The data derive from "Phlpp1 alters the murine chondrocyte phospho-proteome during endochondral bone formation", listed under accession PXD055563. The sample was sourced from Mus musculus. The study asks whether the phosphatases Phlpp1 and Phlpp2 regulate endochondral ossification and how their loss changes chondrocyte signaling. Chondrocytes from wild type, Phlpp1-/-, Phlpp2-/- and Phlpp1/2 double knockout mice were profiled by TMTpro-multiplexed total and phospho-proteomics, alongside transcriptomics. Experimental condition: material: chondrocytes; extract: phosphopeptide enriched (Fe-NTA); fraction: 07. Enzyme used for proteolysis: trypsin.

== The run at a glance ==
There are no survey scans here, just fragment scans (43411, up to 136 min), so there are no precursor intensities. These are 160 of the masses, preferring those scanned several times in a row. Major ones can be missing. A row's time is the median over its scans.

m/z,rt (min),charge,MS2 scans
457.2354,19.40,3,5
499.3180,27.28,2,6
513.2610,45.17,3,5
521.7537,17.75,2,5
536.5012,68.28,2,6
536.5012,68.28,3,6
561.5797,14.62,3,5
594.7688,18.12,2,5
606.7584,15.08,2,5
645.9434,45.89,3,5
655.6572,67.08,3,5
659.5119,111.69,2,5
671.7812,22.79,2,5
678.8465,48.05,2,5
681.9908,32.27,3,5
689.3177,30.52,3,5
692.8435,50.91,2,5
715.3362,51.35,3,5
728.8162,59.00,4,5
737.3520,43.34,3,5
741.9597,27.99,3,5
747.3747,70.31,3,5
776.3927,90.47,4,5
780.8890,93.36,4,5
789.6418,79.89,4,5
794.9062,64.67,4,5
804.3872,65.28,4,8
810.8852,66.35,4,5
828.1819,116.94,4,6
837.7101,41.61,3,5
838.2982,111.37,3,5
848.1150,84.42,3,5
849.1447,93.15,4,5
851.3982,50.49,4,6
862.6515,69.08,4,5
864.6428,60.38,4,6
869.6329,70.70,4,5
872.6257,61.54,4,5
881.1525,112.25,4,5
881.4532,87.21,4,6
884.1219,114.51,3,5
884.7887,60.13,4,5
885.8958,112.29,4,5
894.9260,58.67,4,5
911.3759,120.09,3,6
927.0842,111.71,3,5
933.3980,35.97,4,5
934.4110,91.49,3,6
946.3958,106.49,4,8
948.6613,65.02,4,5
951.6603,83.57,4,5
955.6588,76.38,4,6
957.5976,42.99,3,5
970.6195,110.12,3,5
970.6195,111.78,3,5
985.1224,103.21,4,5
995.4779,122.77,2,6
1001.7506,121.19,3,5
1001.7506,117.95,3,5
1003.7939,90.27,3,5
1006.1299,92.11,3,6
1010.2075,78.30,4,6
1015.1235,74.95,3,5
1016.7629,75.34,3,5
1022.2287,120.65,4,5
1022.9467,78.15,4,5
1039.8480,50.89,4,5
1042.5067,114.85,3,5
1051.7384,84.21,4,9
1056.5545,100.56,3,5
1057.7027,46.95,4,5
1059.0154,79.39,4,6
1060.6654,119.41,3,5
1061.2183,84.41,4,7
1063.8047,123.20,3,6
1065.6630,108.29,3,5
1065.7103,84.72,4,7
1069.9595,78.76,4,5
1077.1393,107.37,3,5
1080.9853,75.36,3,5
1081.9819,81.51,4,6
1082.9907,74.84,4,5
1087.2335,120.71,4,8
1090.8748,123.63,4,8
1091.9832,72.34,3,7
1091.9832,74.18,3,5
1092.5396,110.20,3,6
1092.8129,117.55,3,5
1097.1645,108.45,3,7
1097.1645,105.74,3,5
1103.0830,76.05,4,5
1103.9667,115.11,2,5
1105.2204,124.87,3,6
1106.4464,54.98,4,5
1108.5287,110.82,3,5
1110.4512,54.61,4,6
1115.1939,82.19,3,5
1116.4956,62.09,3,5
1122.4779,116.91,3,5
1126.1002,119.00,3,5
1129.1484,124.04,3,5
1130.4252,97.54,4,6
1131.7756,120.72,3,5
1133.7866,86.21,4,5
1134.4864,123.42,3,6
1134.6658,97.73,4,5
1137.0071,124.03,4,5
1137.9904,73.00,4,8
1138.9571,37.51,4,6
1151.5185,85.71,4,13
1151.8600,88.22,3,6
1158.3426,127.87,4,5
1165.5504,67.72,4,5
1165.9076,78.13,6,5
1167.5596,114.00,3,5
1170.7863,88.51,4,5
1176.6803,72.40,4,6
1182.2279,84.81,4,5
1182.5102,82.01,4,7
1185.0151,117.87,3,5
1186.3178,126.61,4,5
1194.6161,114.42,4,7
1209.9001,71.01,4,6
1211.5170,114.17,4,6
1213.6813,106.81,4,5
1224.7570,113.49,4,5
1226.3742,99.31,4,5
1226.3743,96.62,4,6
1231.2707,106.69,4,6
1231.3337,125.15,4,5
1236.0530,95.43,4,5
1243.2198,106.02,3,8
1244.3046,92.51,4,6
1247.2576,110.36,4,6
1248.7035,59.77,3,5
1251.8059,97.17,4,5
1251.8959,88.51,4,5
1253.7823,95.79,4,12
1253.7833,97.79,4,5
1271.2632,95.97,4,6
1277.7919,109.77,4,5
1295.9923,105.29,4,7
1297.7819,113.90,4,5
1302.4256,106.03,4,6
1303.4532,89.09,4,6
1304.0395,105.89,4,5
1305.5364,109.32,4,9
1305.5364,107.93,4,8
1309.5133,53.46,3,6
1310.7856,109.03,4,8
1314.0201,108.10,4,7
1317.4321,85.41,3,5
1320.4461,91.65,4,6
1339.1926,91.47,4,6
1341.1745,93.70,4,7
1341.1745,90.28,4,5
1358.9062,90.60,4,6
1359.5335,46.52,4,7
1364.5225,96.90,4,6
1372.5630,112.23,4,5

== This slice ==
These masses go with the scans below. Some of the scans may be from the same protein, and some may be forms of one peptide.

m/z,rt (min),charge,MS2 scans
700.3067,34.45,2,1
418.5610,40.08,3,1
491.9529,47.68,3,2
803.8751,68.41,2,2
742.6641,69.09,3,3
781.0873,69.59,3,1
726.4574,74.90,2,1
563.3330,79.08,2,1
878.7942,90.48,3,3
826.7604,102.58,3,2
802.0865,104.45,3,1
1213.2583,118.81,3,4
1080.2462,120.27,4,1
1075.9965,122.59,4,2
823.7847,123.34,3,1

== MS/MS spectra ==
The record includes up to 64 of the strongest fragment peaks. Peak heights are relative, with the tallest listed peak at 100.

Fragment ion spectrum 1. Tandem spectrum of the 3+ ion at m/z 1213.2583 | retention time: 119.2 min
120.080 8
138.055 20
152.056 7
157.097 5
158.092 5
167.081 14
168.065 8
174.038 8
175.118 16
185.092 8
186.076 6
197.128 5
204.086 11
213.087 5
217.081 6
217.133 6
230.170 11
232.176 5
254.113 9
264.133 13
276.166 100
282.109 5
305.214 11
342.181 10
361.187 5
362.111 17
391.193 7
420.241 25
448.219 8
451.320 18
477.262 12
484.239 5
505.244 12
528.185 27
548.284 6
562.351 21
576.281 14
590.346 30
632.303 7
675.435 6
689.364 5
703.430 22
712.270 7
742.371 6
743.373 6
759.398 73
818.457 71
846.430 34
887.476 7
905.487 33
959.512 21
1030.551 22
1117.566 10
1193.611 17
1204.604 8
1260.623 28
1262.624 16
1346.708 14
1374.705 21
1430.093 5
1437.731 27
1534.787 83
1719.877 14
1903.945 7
Marked peaks: y1 = 175.12, y2 = 276.17, y3 = 391.19, y7 = 759.40, y8 = 846.43, y9 = 959.51, y10 = 1030.55, y11 = 1193.61, y13 = 1437.73, y14 = 1534.79, b1 = 420.24, b2 = 477.26, b3 = 590.35, b4 = 703.43, b5 = 818.46, b6 = 905.49, b8 = 1117.57, b9 = 1204.60, b11 = 1374.71, y1-NH3 = 158.09, y7-NH3 = 742.37, b6-H2O = 887.48, a3 = 562.35, a4 = 675.44, a11 = 1346.71, internal SP-CO = 157.10, internal SP-H2O = 167.08, internal SP = 185.09, internal PD = 213.09, internal DT = 217.08, internal PPF = 342.18, internal PS(ph)P = 362.11, internal PGTLD = 484.24, internal PPFY = 505.24, internal PPFYA = 576.28, internal PPFYAL = 689.36, imm(F) = 120.08, intact tag = 305.21
Top candidate: (tmtpro)-DGLLDSPDSGLPPSPSPS(ph)PPFYALSPGTLDTR (possible) or (tmtpro)-DGLLDSPDSGLPPS(ph)PSPSPPFYALSPGTLDTR (unlikely) or (tmtpro)-DGLLDSPDSGLPPSPS(ph)PSPPFYALSPGTLDTR (unlikely)
Same sequence; the site is what is uncertain.
From: Refilin-A (Rflna, Q7TS73)

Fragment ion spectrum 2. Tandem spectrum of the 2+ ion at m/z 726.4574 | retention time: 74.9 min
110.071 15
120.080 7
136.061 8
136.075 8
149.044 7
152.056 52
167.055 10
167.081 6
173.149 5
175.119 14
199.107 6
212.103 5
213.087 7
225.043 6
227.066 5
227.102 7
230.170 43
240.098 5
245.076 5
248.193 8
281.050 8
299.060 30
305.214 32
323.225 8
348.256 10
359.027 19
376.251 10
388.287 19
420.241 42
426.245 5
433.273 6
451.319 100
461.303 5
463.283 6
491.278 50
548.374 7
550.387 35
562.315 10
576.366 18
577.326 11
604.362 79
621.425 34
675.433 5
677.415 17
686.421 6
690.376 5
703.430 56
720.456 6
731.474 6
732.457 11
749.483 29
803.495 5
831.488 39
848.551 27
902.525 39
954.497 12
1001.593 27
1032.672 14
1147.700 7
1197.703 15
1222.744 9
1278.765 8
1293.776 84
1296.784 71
Marked peaks: y1 = 451.32, y2 = 550.39, y3 = 621.43, y4 = 749.48, y5 = 848.55, y7 = 1032.67, b1 = 420.24, b2 = 491.28, b3 = 604.36, b4 = 703.43, b5 = 831.49, b6 = 902.53, b7 = 1001.59, y4-H2O = 731.47, y4-NH3 = 732.46, a2 = 463.28, a3 = 576.37, a4 = 675.43, a5 = 803.50, intact tag = 305.21
Top candidate: (tmtpro)-DAIVQAVK(tmtpro) (confident)
From: Transketolase (Tkt, P40142)

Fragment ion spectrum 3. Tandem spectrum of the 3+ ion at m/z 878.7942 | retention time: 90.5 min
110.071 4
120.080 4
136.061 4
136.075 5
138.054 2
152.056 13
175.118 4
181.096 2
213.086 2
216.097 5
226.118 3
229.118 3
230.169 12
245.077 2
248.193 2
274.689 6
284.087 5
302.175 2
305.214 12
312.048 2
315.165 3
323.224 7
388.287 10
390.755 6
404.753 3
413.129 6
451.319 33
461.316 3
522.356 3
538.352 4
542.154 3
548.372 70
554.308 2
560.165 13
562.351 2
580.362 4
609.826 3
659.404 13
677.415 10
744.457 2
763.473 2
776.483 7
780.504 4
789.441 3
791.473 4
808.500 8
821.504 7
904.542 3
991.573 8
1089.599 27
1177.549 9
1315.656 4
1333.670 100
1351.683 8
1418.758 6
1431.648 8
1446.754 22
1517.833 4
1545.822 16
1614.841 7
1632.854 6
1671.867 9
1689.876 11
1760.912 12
Marked peaks: y1 = 451.32, y2 = 548.37, y2^2+ = 274.69, y3 = 677.42, y4 = 776.48, y6 = 904.54, y7 = 991.57, b1 = 461.32, b4 = 808.50, b4^2+ = 404.75, b9 = 1431.65, y3-H2O = 659.40, b4-NH3 = 791.47, b7-H3PO4 = 1089.60, b8-H3PO4^2+ = 609.83, b9-H3PO4 = 1333.67, b10-H3PO4 = 1446.75, b11-H3PO4 = 1545.82, b12-H3PO4 = 1632.85, b13-H3PO4 = 1689.88, b14-H3PO4 = 1760.91, a4 = 780.50, internal SGA = 216.10, internal DI = 229.12, internal DE = 245.08, internal VSGA = 315.17, imm(F) = 120.08, intact tag = 305.21
Top candidate: (tmtpro)-RVTFPS(ph)DEDIVSGAVEPK(tmtpro) (confident)
From: Protein phosphatase 1 regulatory subunit 37 (Ppp1r37, Q8BKR5)

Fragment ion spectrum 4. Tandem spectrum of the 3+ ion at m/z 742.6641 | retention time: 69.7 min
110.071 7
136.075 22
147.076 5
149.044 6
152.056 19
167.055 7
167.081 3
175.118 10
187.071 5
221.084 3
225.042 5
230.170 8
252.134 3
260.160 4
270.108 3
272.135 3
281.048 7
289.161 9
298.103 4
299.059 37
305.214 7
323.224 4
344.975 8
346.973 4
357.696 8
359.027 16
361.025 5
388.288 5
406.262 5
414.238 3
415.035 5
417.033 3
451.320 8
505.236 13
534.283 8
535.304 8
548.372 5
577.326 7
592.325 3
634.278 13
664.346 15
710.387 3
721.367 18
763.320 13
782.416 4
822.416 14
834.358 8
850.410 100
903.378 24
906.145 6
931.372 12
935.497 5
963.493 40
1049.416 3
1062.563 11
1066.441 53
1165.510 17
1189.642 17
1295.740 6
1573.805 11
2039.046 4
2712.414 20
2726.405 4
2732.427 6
Marked peaks: y1 = 175.12, y2 = 289.16, y4 = 505.24, y5 = 634.28, y6 = 763.32, y7 = 834.36, b1 = 406.26, b2 = 535.30, b3 = 664.35, b4 = 721.37, b5 = 850.41, b6 = 963.49, b7 = 1062.56, y2-NH3 = 272.14, y8-H3PO4 = 903.38, y9-H3PO4 = 1066.44, y10-H3PO4 = 1165.51, a5 = 822.42, a6 = 935.50, internal EG = 187.07, imm(Y) = 136.08, intact tag = 305.21
Top candidate: (tmtpro)-TEEGEIVYS(ph)AEESENR (confident)
From: Heterogeneous nuclear ribonucleoprotein L-like (Hnrnpll, V9GXB6)

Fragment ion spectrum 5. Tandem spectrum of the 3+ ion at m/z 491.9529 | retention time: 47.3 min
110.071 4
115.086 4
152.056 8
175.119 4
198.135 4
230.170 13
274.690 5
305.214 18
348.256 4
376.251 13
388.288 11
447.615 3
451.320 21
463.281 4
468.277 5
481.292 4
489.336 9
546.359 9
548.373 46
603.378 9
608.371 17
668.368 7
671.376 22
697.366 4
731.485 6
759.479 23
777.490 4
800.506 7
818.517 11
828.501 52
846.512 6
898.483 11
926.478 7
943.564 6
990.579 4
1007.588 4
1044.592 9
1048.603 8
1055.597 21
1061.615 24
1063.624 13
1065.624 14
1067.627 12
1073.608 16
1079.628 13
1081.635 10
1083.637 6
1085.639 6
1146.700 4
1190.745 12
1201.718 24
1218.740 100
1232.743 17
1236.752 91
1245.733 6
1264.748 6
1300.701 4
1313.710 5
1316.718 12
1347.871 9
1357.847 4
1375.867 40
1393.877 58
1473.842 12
Marked peaks: y1 = 451.32, y2 = 548.37, y2^2+ = 274.69, b1 = 376.25, b2 = 489.34, b4 = 759.48, b5 = 926.48, y3-H2O = 697.37, b5-H3PO4 = 828.50, b6-H3PO4^2+ = 463.28, a1 = 348.26, a4 = 731.49, a5 = 898.48, precursor = 1473.84, intact tag = 305.21
Top candidate: (tmtpro)-ALRNS(ph)PK(tmtpro) (confident)
From: BRD4-interacting chromatin-remodeling complex-associated protein-like (Bicral, Q8CHH5)

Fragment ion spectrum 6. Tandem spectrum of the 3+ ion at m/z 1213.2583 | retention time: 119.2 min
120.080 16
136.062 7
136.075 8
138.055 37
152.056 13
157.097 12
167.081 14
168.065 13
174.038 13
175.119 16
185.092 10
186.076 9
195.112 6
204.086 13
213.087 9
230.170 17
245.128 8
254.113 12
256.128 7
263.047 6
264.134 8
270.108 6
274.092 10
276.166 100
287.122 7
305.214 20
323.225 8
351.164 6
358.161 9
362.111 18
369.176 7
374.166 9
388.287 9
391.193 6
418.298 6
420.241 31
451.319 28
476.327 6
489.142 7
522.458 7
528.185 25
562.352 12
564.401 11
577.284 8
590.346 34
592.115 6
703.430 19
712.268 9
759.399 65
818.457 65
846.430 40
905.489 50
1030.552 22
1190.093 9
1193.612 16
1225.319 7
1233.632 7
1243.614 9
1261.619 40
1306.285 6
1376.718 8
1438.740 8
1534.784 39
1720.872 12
Marked peaks: y1 = 175.12, y2 = 276.17, y3 = 391.19, y7 = 759.40, y8 = 846.43, y10 = 1030.55, y11 = 1193.61, y14 = 1534.78, b1 = 420.24, b3 = 590.35, b4 = 703.43, b5 = 818.46, b6 = 905.49, b10 = 1261.62, y3-NH3 = 374.17, b10-H2O = 1243.61, a3 = 562.35, a10 = 1233.63, internal SP-CO = 157.10, internal SP-H2O = 167.08, internal SP = 185.09, internal PP = 195.11, internal PD = 213.09, internal PF = 245.13, internal PGT = 256.13, internal PS(ph)P = 362.11, internal PSPS = 369.18, imm(F) = 120.08, imm(Y) = 136.08, intact tag = 305.21
Top candidate: (tmtpro)-DGLLDSPDSGLPPSPSPS(ph)PPFYALSPGTLDTR (possible) or (tmtpro)-DGLLDSPDSGLPPSPS(ph)PSPPFYALSPGTLDTR (unlikely) or (tmtpro)-DGLLDSPDSGLPPS(ph)PSPSPPFYALSPGTLDTR (unlikely)
Same sequence; the site is what is uncertain.
From: Refilin-A (Rflna, Q7TS73)

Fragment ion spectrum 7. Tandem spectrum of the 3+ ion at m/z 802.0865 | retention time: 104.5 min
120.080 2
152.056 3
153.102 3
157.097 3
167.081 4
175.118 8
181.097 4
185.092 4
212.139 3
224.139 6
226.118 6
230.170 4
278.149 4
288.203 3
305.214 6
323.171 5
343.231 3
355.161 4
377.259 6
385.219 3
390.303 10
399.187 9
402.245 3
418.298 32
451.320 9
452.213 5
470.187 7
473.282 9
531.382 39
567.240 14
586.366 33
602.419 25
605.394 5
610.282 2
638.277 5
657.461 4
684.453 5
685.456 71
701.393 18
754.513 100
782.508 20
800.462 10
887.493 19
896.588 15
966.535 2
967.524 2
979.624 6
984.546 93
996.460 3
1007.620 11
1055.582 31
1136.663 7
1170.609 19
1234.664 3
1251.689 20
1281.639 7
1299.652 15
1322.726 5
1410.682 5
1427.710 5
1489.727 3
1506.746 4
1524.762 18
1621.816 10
Marked peaks: y1 = 175.12, y2 = 288.20, y3 = 402.25, y4 = 473.28, y5 = 586.37, y6 = 701.39, y7 = 800.46, y8 = 887.49, y9 = 984.55, y10 = 1055.58, y11 = 1170.61, y12 = 1299.65, y13 = 1427.71, y14 = 1524.76, y15 = 1621.82, b1 = 418.30, b2 = 531.38, b3 = 602.42, y3-NH3 = 385.22, y9-H2O = 966.54, y9-NH3 = 967.52, y12-H2O = 1281.64, y13-NH3 = 1410.68, y14-H2O = 1506.75, b4-H3PO4 = 685.46, b5-H3PO4 = 782.51, b7-H3PO4 = 1007.62, b8-H3PO4 = 1136.66, b9-H3PO4 = 1251.69, b10-H3PO4 = 1322.73, a1 = 390.30, internal PS-CO = 157.10, internal PS-H2O = 167.08, internal PS = 185.09, internal PQ = 226.12, internal PPQ = 323.17, internal PQE = 355.16, internal PSVD = 399.19, internal PPQE = 452.21, internal PQED = 470.19, internal PPQED = 567.24, internal PPQEDA = 638.28, intact tag = 305.21
Top candidate: (tmtpro)-ILAT(ph)PPQEDAPSVDIANIR (confident)
From: Transketolase (Tkt, P40142)

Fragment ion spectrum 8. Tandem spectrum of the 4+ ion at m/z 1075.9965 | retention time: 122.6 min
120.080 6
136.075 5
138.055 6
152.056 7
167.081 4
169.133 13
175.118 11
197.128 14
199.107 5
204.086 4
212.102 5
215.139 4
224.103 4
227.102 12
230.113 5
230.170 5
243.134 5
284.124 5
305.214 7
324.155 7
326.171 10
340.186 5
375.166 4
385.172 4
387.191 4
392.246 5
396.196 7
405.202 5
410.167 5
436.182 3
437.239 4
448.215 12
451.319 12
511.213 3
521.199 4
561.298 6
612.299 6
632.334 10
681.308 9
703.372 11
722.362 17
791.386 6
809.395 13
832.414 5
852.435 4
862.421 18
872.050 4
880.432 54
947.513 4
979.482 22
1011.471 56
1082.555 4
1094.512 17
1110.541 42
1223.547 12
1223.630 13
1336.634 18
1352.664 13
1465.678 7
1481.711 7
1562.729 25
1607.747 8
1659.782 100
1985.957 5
Marked peaks: y1 = 175.12, y4 = 448.22, y5 = 561.30, y6 = 632.33, y7 = 703.37, y8 = 832.41, y9 = 979.48, y10 = 1094.51, y11 = 1223.55, y12 = 1336.63, y13 = 1465.68, y14 = 1562.73, y15 = 1659.78, b1 = 392.25, b4 = 722.36, b5 = 809.40, b6 = 880.43, b7 = 1011.47, b8 = 1110.54, b9 = 1223.63, b10 = 1352.66, b11 = 1481.71, b5-H2O = 791.39, b6-H2O = 862.42, b13-H3PO4 = 1607.75, a6 = 852.44, internal VP-CO = 169.13, internal VP = 197.13, internal EP-CO = 199.11, internal TQ-H2O = 212.10, internal LE-CO = 215.14, internal EP = 227.10, internal TQ = 230.11, internal LE = 243.13, internal PGE = 284.12, internal EPP = 324.16, internal PVE = 326.17, internal PEL = 340.19, internal PGET = 385.17, internal PPEL = 437.24, internal PGETQV = 612.30, internal PPELED = 681.31, imm(F) = 120.08, intact tag = 305.21
Top candidate: (tmtpro)-SNTDSAMVLEEGS(ph)PGETQVPVEPPELEDFEAALGTDR (probable) or (tmtpro)-SNTDSAMVLEEGSPGET(ph)QVPVEPPELEDFEAALGTDR (unlikely)
Same sequence; the site is what is uncertain.
From: a variant or close relative of Tuberin (Tsc2, Q61037)

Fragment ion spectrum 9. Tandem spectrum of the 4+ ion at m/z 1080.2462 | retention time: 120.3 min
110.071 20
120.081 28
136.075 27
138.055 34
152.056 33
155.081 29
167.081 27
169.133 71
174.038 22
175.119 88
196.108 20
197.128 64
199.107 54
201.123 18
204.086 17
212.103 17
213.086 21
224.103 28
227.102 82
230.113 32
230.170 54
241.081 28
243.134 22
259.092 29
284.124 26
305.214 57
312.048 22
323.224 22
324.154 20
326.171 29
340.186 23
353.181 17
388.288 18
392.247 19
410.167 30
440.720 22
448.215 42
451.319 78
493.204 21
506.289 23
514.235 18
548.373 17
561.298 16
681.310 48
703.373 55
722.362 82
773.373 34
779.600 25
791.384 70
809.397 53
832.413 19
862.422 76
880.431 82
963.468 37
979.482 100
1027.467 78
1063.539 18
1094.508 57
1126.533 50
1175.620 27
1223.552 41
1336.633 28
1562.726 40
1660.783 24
Marked peaks: y1 = 175.12, y4 = 448.22, y5 = 561.30, y7 = 703.37, y8 = 832.41, y9 = 979.48, y10 = 1094.51, y11 = 1223.55, y12 = 1336.63, y14 = 1562.73, b1 = 392.25, b2 = 506.29, b4 = 722.36, b5 = 809.40, b6 = 880.43, b7 = 1027.47, b8 = 1126.53, b5-H2O = 791.38, b6-H2O = 862.42, b7-CH4SO = 963.47, b9-CH4SO = 1175.62, internal PG = 155.08, internal VP-CO = 169.13, internal VP = 197.13, internal EP-CO = 199.11, internal TQ-H2O = 212.10, internal EP = 227.10, internal TQ = 230.11, internal EE-H2O = 241.08, internal LE = 243.13, internal EE = 259.09, internal PGE = 284.12, internal EPP = 324.15, internal PVE = 326.17, internal PEL = 340.19, internal PPELED = 681.31, imm(F) = 120.08, intact tag = 305.21
Top candidate: (tmtpro)-SNTDSAM(ox)VLEEGS(ph)PGETQVPVEPPELEDFEAALGTDR with an M+1 precursor (likely) or (tmtpro)-SNTDSAM(ox)VLEEGSPGET(ph)QVPVEPPELEDFEAALGTDR with an M+1 precursor (unlikely)
Same sequence; the site is what is uncertain.
From: a variant or close relative of Tuberin (Tsc2, Q61037)

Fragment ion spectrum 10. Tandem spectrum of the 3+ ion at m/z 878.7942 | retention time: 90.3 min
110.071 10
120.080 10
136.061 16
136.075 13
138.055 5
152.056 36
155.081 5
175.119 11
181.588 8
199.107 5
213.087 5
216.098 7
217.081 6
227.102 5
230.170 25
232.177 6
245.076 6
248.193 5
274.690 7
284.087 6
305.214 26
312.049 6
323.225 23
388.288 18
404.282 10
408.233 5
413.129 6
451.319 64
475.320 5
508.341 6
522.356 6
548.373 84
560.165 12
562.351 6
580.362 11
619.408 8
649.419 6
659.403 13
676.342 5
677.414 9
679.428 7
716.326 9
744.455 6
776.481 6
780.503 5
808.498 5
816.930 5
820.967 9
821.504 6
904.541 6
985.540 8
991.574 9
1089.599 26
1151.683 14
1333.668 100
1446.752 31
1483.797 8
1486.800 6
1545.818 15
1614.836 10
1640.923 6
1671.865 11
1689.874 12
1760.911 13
The same precursor as scan 3 and at about the same time. Shared peaks include scan 3's b4, y1, y2, y2^2+, y3, y4, y6 and y7.
Marked peaks: y1 = 451.32, y2 = 548.37, y2^2+ = 274.69, y3 = 677.41, y4 = 776.48, y6 = 904.54, y7 = 991.57, b4 = 808.50, b9^2+ = 716.33, y3-H2O = 659.40, b7-H3PO4 = 1089.60, b9-H3PO4 = 1333.67, b10-H3PO4 = 1446.75, b11-H3PO4 = 1545.82, b12-H3PO4^2+ = 816.93, b13-H3PO4 = 1689.87, b14-H3PO4 = 1760.91, a4 = 780.50, internal EP-CO = 199.11, internal SGA = 216.10, internal DE-CO = 217.08, internal EP = 227.10, internal DE = 245.08, imm(F) = 120.08, intact tag = 305.21
Top candidate: (tmtpro)-RVTFPS(ph)DEDIVSGAVEPK(tmtpro) (confident)
From: Protein phosphatase 1 regulatory subunit 37 (Ppp1r37, Q8BKR5)

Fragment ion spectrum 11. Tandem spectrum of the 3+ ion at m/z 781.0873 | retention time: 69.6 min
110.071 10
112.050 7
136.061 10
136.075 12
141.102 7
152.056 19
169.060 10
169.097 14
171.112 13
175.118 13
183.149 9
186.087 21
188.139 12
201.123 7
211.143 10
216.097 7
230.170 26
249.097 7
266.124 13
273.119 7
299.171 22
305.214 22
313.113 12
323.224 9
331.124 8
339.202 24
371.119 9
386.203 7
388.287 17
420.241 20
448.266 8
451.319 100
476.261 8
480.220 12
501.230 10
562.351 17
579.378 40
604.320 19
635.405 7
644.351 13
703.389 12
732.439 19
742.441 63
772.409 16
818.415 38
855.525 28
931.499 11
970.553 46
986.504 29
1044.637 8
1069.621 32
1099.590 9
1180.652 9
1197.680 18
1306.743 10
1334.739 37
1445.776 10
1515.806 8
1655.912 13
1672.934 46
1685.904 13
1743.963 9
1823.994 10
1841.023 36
Marked peaks: y1 = 451.32, y2 = 579.38, y3 = 742.44, y4 = 855.53, y5 = 970.55, y6 = 1069.62, y7 = 1197.68, y8 = 1334.74, y11 = 1672.93, y12 = 1743.96, y13 = 1841.02, b2 = 171.11, b3 = 299.17, b4 = 386.20, b5 = 501.23, y2-NH3 = 562.35, y7-NH3 = 1180.65, y9-NH3 = 1445.78, y11-NH3 = 1655.91, y13-NH3 = 1823.99, internal PA-CO = 141.10, internal PA = 169.10, internal PL-CO = 183.15, internal GQ = 186.09, internal PL = 211.14, internal QS = 216.10, internal QH = 266.12, internal GQS = 273.12, internal QSD-H2O = 313.11, internal QSD = 331.12, internal PLQ = 339.20, internal PLQH = 476.26, internal HQVD = 480.22, internal PLQHQ = 604.32, internal PAPLQH = 644.35, internal PLQHQV = 703.39, imm(H) = 110.07, imm(Y) = 136.08, intact tag = 305.21
Top candidate: LGQSDPAPLQHQVDIYQK(tmtpro) (confident)
From: Transketolase (Tkt, P40142)

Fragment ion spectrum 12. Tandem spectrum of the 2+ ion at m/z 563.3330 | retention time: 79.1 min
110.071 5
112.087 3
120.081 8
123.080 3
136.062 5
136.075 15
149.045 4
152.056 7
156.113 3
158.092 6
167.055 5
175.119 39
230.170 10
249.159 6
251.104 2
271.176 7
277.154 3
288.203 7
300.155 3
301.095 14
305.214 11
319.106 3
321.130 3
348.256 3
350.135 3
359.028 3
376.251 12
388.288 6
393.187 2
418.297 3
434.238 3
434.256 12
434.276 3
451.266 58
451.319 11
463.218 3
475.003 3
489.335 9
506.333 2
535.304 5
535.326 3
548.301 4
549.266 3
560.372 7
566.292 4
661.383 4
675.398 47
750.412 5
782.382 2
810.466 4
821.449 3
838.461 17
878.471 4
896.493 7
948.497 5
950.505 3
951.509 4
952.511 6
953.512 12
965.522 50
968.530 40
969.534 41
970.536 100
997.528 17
Marked peaks: y1 = 175.12, y2 = 288.20, y3 = 451.27, y4 = 566.29, y6 = 750.41, b1 = 376.25, b2 = 489.34, b3 = 560.37, b4 = 675.40, b5 = 838.46, y1-NH3 = 158.09, y2-NH3 = 271.18, y3-NH3 = 434.24, y4-NH3 = 549.27, a1 = 348.26, a5 = 810.47, internal IAD = 300.16, internal ADY = 350.14, internal IADY = 463.22, imm(R-NH3) = 112.09, imm(Y) = 136.08, intact tag = 305.21
Top candidate: (tmtpro)-AIADYLR (probable) or (tmtpro)-ALADYIR (unlikely)
The sequence fits with Ile and with Leu.
From: Platelet-activating factor acetylhydrolase IB subunit beta (Pafah1b1, P63005) (or a close relative)

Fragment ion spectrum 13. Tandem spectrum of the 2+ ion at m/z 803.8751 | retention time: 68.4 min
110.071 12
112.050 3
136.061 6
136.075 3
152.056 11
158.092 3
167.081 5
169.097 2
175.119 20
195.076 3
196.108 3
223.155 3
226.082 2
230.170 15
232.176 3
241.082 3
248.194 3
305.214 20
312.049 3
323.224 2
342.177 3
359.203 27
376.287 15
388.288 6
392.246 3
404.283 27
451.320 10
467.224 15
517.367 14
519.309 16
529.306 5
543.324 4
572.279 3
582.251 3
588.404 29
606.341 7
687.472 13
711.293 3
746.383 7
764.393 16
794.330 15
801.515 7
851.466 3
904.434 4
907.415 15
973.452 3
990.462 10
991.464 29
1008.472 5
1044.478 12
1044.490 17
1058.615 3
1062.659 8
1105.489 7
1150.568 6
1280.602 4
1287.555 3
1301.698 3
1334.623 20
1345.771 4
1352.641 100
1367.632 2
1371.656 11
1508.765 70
Marked peaks: y1 = 175.12, y3 = 359.20, b1 = 404.28, b2 = 519.31, b3 = 606.34, y1-NH3 = 158.09, y3-NH3 = 342.18, y6-H3PO4 = 572.28, y10-H3PO4 = 990.46, y11-H3PO4 = 1105.49, b9-H3PO4 = 1150.57, a1 = 376.29, intact tag = 305.21
Top candidate: (tmtpro)-VDSPFSSGS(ph)PSR (likely) or (tmtpro)-VDSPFSS(ph)GSPSR (unlikely)
Same sequence; the site is what is uncertain.
From: 5'-AMP-activated protein kinase subunit gamma-2 (Prkag2, Q91WG5)

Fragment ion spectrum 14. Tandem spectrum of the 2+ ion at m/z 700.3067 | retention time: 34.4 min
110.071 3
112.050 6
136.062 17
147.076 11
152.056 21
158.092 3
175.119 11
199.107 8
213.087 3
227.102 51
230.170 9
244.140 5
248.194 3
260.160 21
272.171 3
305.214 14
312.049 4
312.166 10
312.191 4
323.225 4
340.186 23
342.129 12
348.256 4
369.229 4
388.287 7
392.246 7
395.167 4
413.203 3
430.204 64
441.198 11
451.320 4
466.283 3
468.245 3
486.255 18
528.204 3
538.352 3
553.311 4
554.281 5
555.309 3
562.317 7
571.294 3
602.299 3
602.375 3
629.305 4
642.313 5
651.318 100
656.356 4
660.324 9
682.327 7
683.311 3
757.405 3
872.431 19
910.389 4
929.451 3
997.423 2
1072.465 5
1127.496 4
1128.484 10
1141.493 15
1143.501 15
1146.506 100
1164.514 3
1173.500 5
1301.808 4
Marked peaks: y1 = 175.12, b1 = 392.25, b2 = 555.31, b3 = 656.36, b4 = 757.41, b5 = 872.43, b6 = 929.45, y1-NH3 = 158.09, y2-H3PO4 = 244.14, y4-H3PO4 = 430.20, y8-H3PO4 = 910.39, precursor-H3PO4^2+ = 651.32, intact tag = 305.21
Top candidate: (tmtpro)-SYTTDGES(ph)R (confident)
From: Sine oculis-binding protein homolog (Sobp, Q0P5V2)

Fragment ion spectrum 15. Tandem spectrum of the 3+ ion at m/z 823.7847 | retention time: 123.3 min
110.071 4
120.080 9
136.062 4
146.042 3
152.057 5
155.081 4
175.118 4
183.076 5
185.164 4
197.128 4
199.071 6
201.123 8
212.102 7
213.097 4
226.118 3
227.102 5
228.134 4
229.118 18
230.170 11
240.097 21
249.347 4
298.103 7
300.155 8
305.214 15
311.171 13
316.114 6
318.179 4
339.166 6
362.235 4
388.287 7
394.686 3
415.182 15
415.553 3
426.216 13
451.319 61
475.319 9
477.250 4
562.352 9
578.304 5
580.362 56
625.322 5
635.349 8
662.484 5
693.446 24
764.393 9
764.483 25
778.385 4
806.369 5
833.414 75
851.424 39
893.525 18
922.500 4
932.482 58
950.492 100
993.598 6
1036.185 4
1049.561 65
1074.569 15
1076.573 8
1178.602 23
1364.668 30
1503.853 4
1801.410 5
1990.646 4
Marked peaks: y1 = 451.32, y2 = 580.36, y3 = 693.45, y4 = 764.48, y5 = 893.53, b1 = 362.24, b2 = 475.32, b3 = 635.35, b4 = 764.39, b5 = 851.42, b6 = 950.49, b7 = 1049.56, b8 = 1178.60, b10 = 1364.67, y2-H2O = 562.35, b5-H2O = 833.41, b6-H2O = 932.48, a6 = 922.50, internal VE-CO = 201.12, internal VE = 229.12, internal EAD-H2O = 298.10, internal VEA = 300.16, internal EAD = 316.11, internal VEAD = 415.18, intact tag = 305.21
Top candidate: (tmtpro)-GLC(cam)ESVVEADLVEALEK(tmtpro) (confident)
From: Heterogeneous nuclear ribonucleoprotein L-like (Hnrnpll, V9GXB6)

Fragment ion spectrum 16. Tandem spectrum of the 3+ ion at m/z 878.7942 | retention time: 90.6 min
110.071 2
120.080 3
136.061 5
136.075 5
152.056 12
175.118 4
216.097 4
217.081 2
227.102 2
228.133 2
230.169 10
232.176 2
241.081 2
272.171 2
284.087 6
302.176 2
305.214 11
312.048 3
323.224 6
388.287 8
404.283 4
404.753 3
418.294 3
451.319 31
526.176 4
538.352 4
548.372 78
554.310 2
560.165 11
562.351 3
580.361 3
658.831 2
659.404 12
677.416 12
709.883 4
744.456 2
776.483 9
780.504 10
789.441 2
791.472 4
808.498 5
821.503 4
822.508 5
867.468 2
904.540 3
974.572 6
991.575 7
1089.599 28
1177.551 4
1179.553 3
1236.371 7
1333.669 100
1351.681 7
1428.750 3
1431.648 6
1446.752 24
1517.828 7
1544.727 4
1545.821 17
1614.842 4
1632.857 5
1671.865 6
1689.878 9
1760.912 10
Same precursor as scan 3 and at about the same time. Recurring here: that scan's b4^2+, b9, y1, y2, y3, y4, y6 and y7.
Marked peaks: y1 = 451.32, y2 = 548.37, y3 = 677.42, y4 = 776.48, y6 = 904.54, y7 = 991.58, b4 = 808.50, b4^2+ = 404.75, b9 = 1431.65, b10 = 1544.73, y3-H2O = 659.40, b4-NH3 = 791.47, b6-H3PO4 = 974.57, b7-H3PO4 = 1089.60, b9-H3PO4 = 1333.67, b10-H3PO4 = 1446.75, b11-H3PO4 = 1545.82, b12-H3PO4 = 1632.86, b13-H3PO4 = 1689.88, b14-H3PO4 = 1760.91, a4 = 780.50, internal SGA = 216.10, internal EP = 227.10, internal GAV = 228.13, imm(F) = 120.08, intact tag = 305.21
Top candidate: (tmtpro)-RVTFPS(ph)DEDIVSGAVEPK(tmtpro) (confident)
From: Protein phosphatase 1 regulatory subunit 37 (Ppp1r37, Q8BKR5)

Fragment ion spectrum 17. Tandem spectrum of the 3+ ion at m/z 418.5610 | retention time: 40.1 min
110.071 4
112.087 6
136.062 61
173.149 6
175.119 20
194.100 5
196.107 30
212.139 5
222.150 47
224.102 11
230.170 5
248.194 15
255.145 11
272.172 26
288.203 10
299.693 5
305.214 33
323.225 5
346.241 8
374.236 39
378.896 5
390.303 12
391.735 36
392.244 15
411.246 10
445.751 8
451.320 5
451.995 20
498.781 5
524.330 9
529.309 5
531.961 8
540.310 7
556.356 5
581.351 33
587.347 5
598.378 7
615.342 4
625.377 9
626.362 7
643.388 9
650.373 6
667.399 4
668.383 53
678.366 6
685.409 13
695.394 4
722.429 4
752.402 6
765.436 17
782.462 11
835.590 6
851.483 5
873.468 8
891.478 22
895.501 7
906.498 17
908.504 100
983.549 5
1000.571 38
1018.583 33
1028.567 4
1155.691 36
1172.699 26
Marked peaks: y1 = 175.12, y2 = 272.17, y5 = 598.38, y5^2+ = 299.69, y6 = 685.41, y7 = 782.46, y7^2+ = 391.74, y2-NH3 = 255.15, y3-NH3 = 411.25, y4-NH3 = 524.33, y5-NH3 = 581.35, y6-H2O = 667.40, y6-NH3 = 668.38, y7-NH3 = 765.44, b4-H3PO4 = 615.34, imm(R-NH3) = 112.09, intact tag = 305.21
Top candidate: (tmtpro)-S(ph)PSGLRPR (confident)
From: Tuberin (Tsc2, Q61037)

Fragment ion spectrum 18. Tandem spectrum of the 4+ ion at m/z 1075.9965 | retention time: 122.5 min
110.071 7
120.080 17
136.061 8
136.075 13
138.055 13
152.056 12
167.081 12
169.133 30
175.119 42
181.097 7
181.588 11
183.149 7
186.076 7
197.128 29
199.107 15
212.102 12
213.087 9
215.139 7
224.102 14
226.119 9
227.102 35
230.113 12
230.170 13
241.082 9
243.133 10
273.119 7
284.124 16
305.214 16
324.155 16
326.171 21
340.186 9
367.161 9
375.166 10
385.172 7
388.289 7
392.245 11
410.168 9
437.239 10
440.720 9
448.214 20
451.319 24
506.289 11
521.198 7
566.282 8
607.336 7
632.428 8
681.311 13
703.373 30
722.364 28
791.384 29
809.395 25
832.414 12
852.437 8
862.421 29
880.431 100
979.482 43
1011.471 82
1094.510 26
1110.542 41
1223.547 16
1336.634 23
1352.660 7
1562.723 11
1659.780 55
Same precursor as scan 8 and at about the same time. Recurring here: scan 8's y7, y8, y9, y10, y11, y12, y14 and y15.
Marked peaks: y1 = 175.12, y4 = 448.21, y7 = 703.37, y8 = 832.41, y9 = 979.48, y10 = 1094.51, y11 = 1223.55, y12 = 1336.63, y14 = 1562.72, y15 = 1659.78, b1 = 392.25, b2 = 506.29, b3 = 607.34, b4 = 722.36, b5 = 809.40, b6 = 880.43, b7 = 1011.47, b8 = 1110.54, b10 = 1352.66, y2-NH3 = 273.12, b5-H2O = 791.38, b6-H2O = 862.42, a6 = 852.44, internal VP-CO = 169.13, internal VP = 197.13, internal EP-CO = 199.11, internal TQ-H2O = 212.10, internal LE-CO = 215.14, internal EP = 227.10, internal TQ = 230.11, internal LE = 243.13, internal PGE = 284.12, internal EPP = 324.16, internal PVE = 326.17, internal PEL = 340.19, internal PGET = 385.17, internal PPEL = 437.24, internal PPELE = 566.28, internal PPELED = 681.31, imm(F) = 120.08, intact tag = 305.21
Top candidate: (tmtpro)-SNTDSAMVLEEGS(ph)PGETQVPVEPPELEDFEAALGTDR (probable) or (tmtpro)-SNTDSAMVLEEGSPGET(ph)QVPVEPPELEDFEAALGTDR (unlikely)
Same sequence; the site is what is uncertain.
From: a variant or close relative of Tuberin (Tsc2, Q61037)

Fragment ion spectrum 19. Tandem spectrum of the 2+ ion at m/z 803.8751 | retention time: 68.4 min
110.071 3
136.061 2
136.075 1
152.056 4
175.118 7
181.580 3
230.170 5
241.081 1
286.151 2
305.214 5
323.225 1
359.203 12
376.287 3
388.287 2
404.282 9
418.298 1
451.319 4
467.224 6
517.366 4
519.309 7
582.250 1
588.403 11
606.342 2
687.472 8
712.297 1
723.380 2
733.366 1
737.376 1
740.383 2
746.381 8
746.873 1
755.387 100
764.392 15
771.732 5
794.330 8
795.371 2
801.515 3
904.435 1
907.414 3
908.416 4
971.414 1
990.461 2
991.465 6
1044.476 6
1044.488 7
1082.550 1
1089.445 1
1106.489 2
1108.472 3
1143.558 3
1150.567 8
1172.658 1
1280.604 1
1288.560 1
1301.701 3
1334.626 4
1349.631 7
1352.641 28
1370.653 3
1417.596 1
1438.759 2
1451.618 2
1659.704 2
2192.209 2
Marked peaks: y1 = 175.12, y3 = 359.20, b1 = 404.28, b2 = 519.31, b3 = 606.34, y10-H3PO4 = 990.46, b9-H3PO4 = 1150.57, a1 = 376.29, intact tag = 305.21
Top candidate: (tmtpro)-VDSPFSSGS(ph)PSR (likely) or (tmtpro)-VDSPFSS(ph)GSPSR (unlikely) or (tmtpro)-VDSPFS(ph)SGSPSR (unlikely)
Same sequence; the site is what is uncertain.
From: 5'-AMP-activated protein kinase subunit gamma-2 (Prkag2, Q91WG5)
Likely co-fragmented peptide: (tmtpro)-VLAVNQENEHLM(ox)EDYER [z=3] - y3 = 467.22, b2 = 517.37, y4 = 582.25, b3 = 588.40, b4 = 687.47, b5 = 801.52, y7 = 971.41, y8 = 1108.47, b8 = 1172.66, b9 = 1301.70, b10 = 1438.76

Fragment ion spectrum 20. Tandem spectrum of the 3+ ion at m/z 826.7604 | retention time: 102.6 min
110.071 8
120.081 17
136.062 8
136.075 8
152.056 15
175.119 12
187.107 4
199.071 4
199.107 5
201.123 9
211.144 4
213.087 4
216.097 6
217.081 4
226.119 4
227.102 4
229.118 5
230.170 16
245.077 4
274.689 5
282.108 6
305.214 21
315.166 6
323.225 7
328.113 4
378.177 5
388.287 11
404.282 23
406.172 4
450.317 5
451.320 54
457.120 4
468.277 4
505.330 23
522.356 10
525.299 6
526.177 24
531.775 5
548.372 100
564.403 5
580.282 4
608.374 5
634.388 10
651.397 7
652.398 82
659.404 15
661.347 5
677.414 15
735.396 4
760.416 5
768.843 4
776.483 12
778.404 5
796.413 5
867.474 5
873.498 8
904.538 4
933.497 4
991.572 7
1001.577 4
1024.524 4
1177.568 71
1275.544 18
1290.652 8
Compared with scan 3, the neutral mass is about 156.10 Da lighter. The peaks in common include that scan's y1, y2, y2^2+, y3, y4, y6 and y7. Moved by the same mass: that scan's b4 to 652.40 (b3 here), b9 to 1275.54 (b8 here).
Marked peaks: y1 = 451.32, y2 = 548.37, y2^2+ = 274.69, y3 = 677.41, y4 = 776.48, y6 = 904.54, y7 = 991.57, b1 = 404.28, b2 = 505.33, b3 = 652.40, b8 = 1275.54, y3-H2O = 659.40, b3-H2O = 634.39, b6-H3PO4 = 933.50, b8-H3PO4 = 1177.57, b9-H3PO4 = 1290.65, internal VS = 187.11, internal EP-CO = 199.11, internal DI-CO = 201.12, internal SGA = 216.10, internal DE-CO = 217.08, internal EP = 227.10, internal DI = 229.12, internal DE = 245.08, internal VSGA = 315.17, imm(F) = 120.08, intact tag = 305.21
Top candidate: (tmtpro)-VTFPS(ph)DEDIVSGAVEPK(tmtpro) (confident)
From: Protein phosphatase 1 regulatory subunit 37 (Ppp1r37, Q8BKR5)

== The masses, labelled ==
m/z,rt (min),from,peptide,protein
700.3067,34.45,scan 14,(tmtpro)-SYTTDGES(ph)R,Sobp
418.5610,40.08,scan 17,(tmtpro)-S(ph)PSGLRPR,Tsc2
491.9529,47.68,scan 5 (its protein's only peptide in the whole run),(tmtpro)-ALRNS(ph)PK(tmtpro),Bicral (rests on one peptide)
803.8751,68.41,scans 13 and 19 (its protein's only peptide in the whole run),(tmtpro)-VDSPFSSGS(ph)PSR (site uncertain),Prkag2 (rests on one peptide)
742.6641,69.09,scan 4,(tmtpro)-TEEGEIVYS(ph)AEESENR,Hnrnpll
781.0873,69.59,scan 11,LGQSDPAPLQHQVDIYQK(tmtpro),Tkt
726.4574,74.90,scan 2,(tmtpro)-DAIVQAVK(tmtpro),Tkt
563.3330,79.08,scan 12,(tmtpro)-AIADYLR,Pafah1b1 (or a close relative)
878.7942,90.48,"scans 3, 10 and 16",(tmtpro)-RVTFPS(ph)DEDIVSGAVEPK(tmtpro),Ppp1r37
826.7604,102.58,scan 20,(tmtpro)-VTFPS(ph)DEDIVSGAVEPK(tmtpro),Ppp1r37
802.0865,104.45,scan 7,(tmtpro)-ILAT(ph)PPQEDAPSVDIANIR,Tkt
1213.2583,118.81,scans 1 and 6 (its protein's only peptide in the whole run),(tmtpro)-DGLLDSPDSGLPPSPSPS(ph)PPFYALSPGTLDTR (site uncertain),Rflna (rests on one peptide)
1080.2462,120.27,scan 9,(tmtpro)-SNTDSAM(ox)VLEEGS(ph)PGETQVPVEPPELEDFEAALGTDR with an M+1 precursor (site uncertain),a variant or close relative of Tsc2
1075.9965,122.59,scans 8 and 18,(tmtpro)-SNTDSAMVLEEGS(ph)PGETQVPVEPPELEDFEAALGTDR (site uncertain),a variant or close relative of Tsc2
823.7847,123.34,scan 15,(tmtpro)-GLC(cam)ESVVEADLVEALEK(tmtpro),Hnrnpll

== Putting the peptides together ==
- Scans 2, 7 and 11: 3 peptides of Transketolase (Tkt, P40142). These scans cover residues 187-204, 284-302 and 610-617 of its 623 residues.
- Scans 3, 10, 16 and 20: 2 peptides of Protein phosphatase 1 regulatory subunit 37 (Ppp1r37, Q8BKR5). These scans cover residues 51-68 of its 712 residues.
- Scans 4 and 15: 2 peptides of Heterogeneous nuclear ribonucleoprotein L-like (Hnrnpll, V9GXB6). These scans cover residues 29-44 and 131-147 of its 331 residues.
- Scans 8, 9, 17 and 18: 2 peptides of Tuberin (Tsc2, Q61037) or of its close relatives.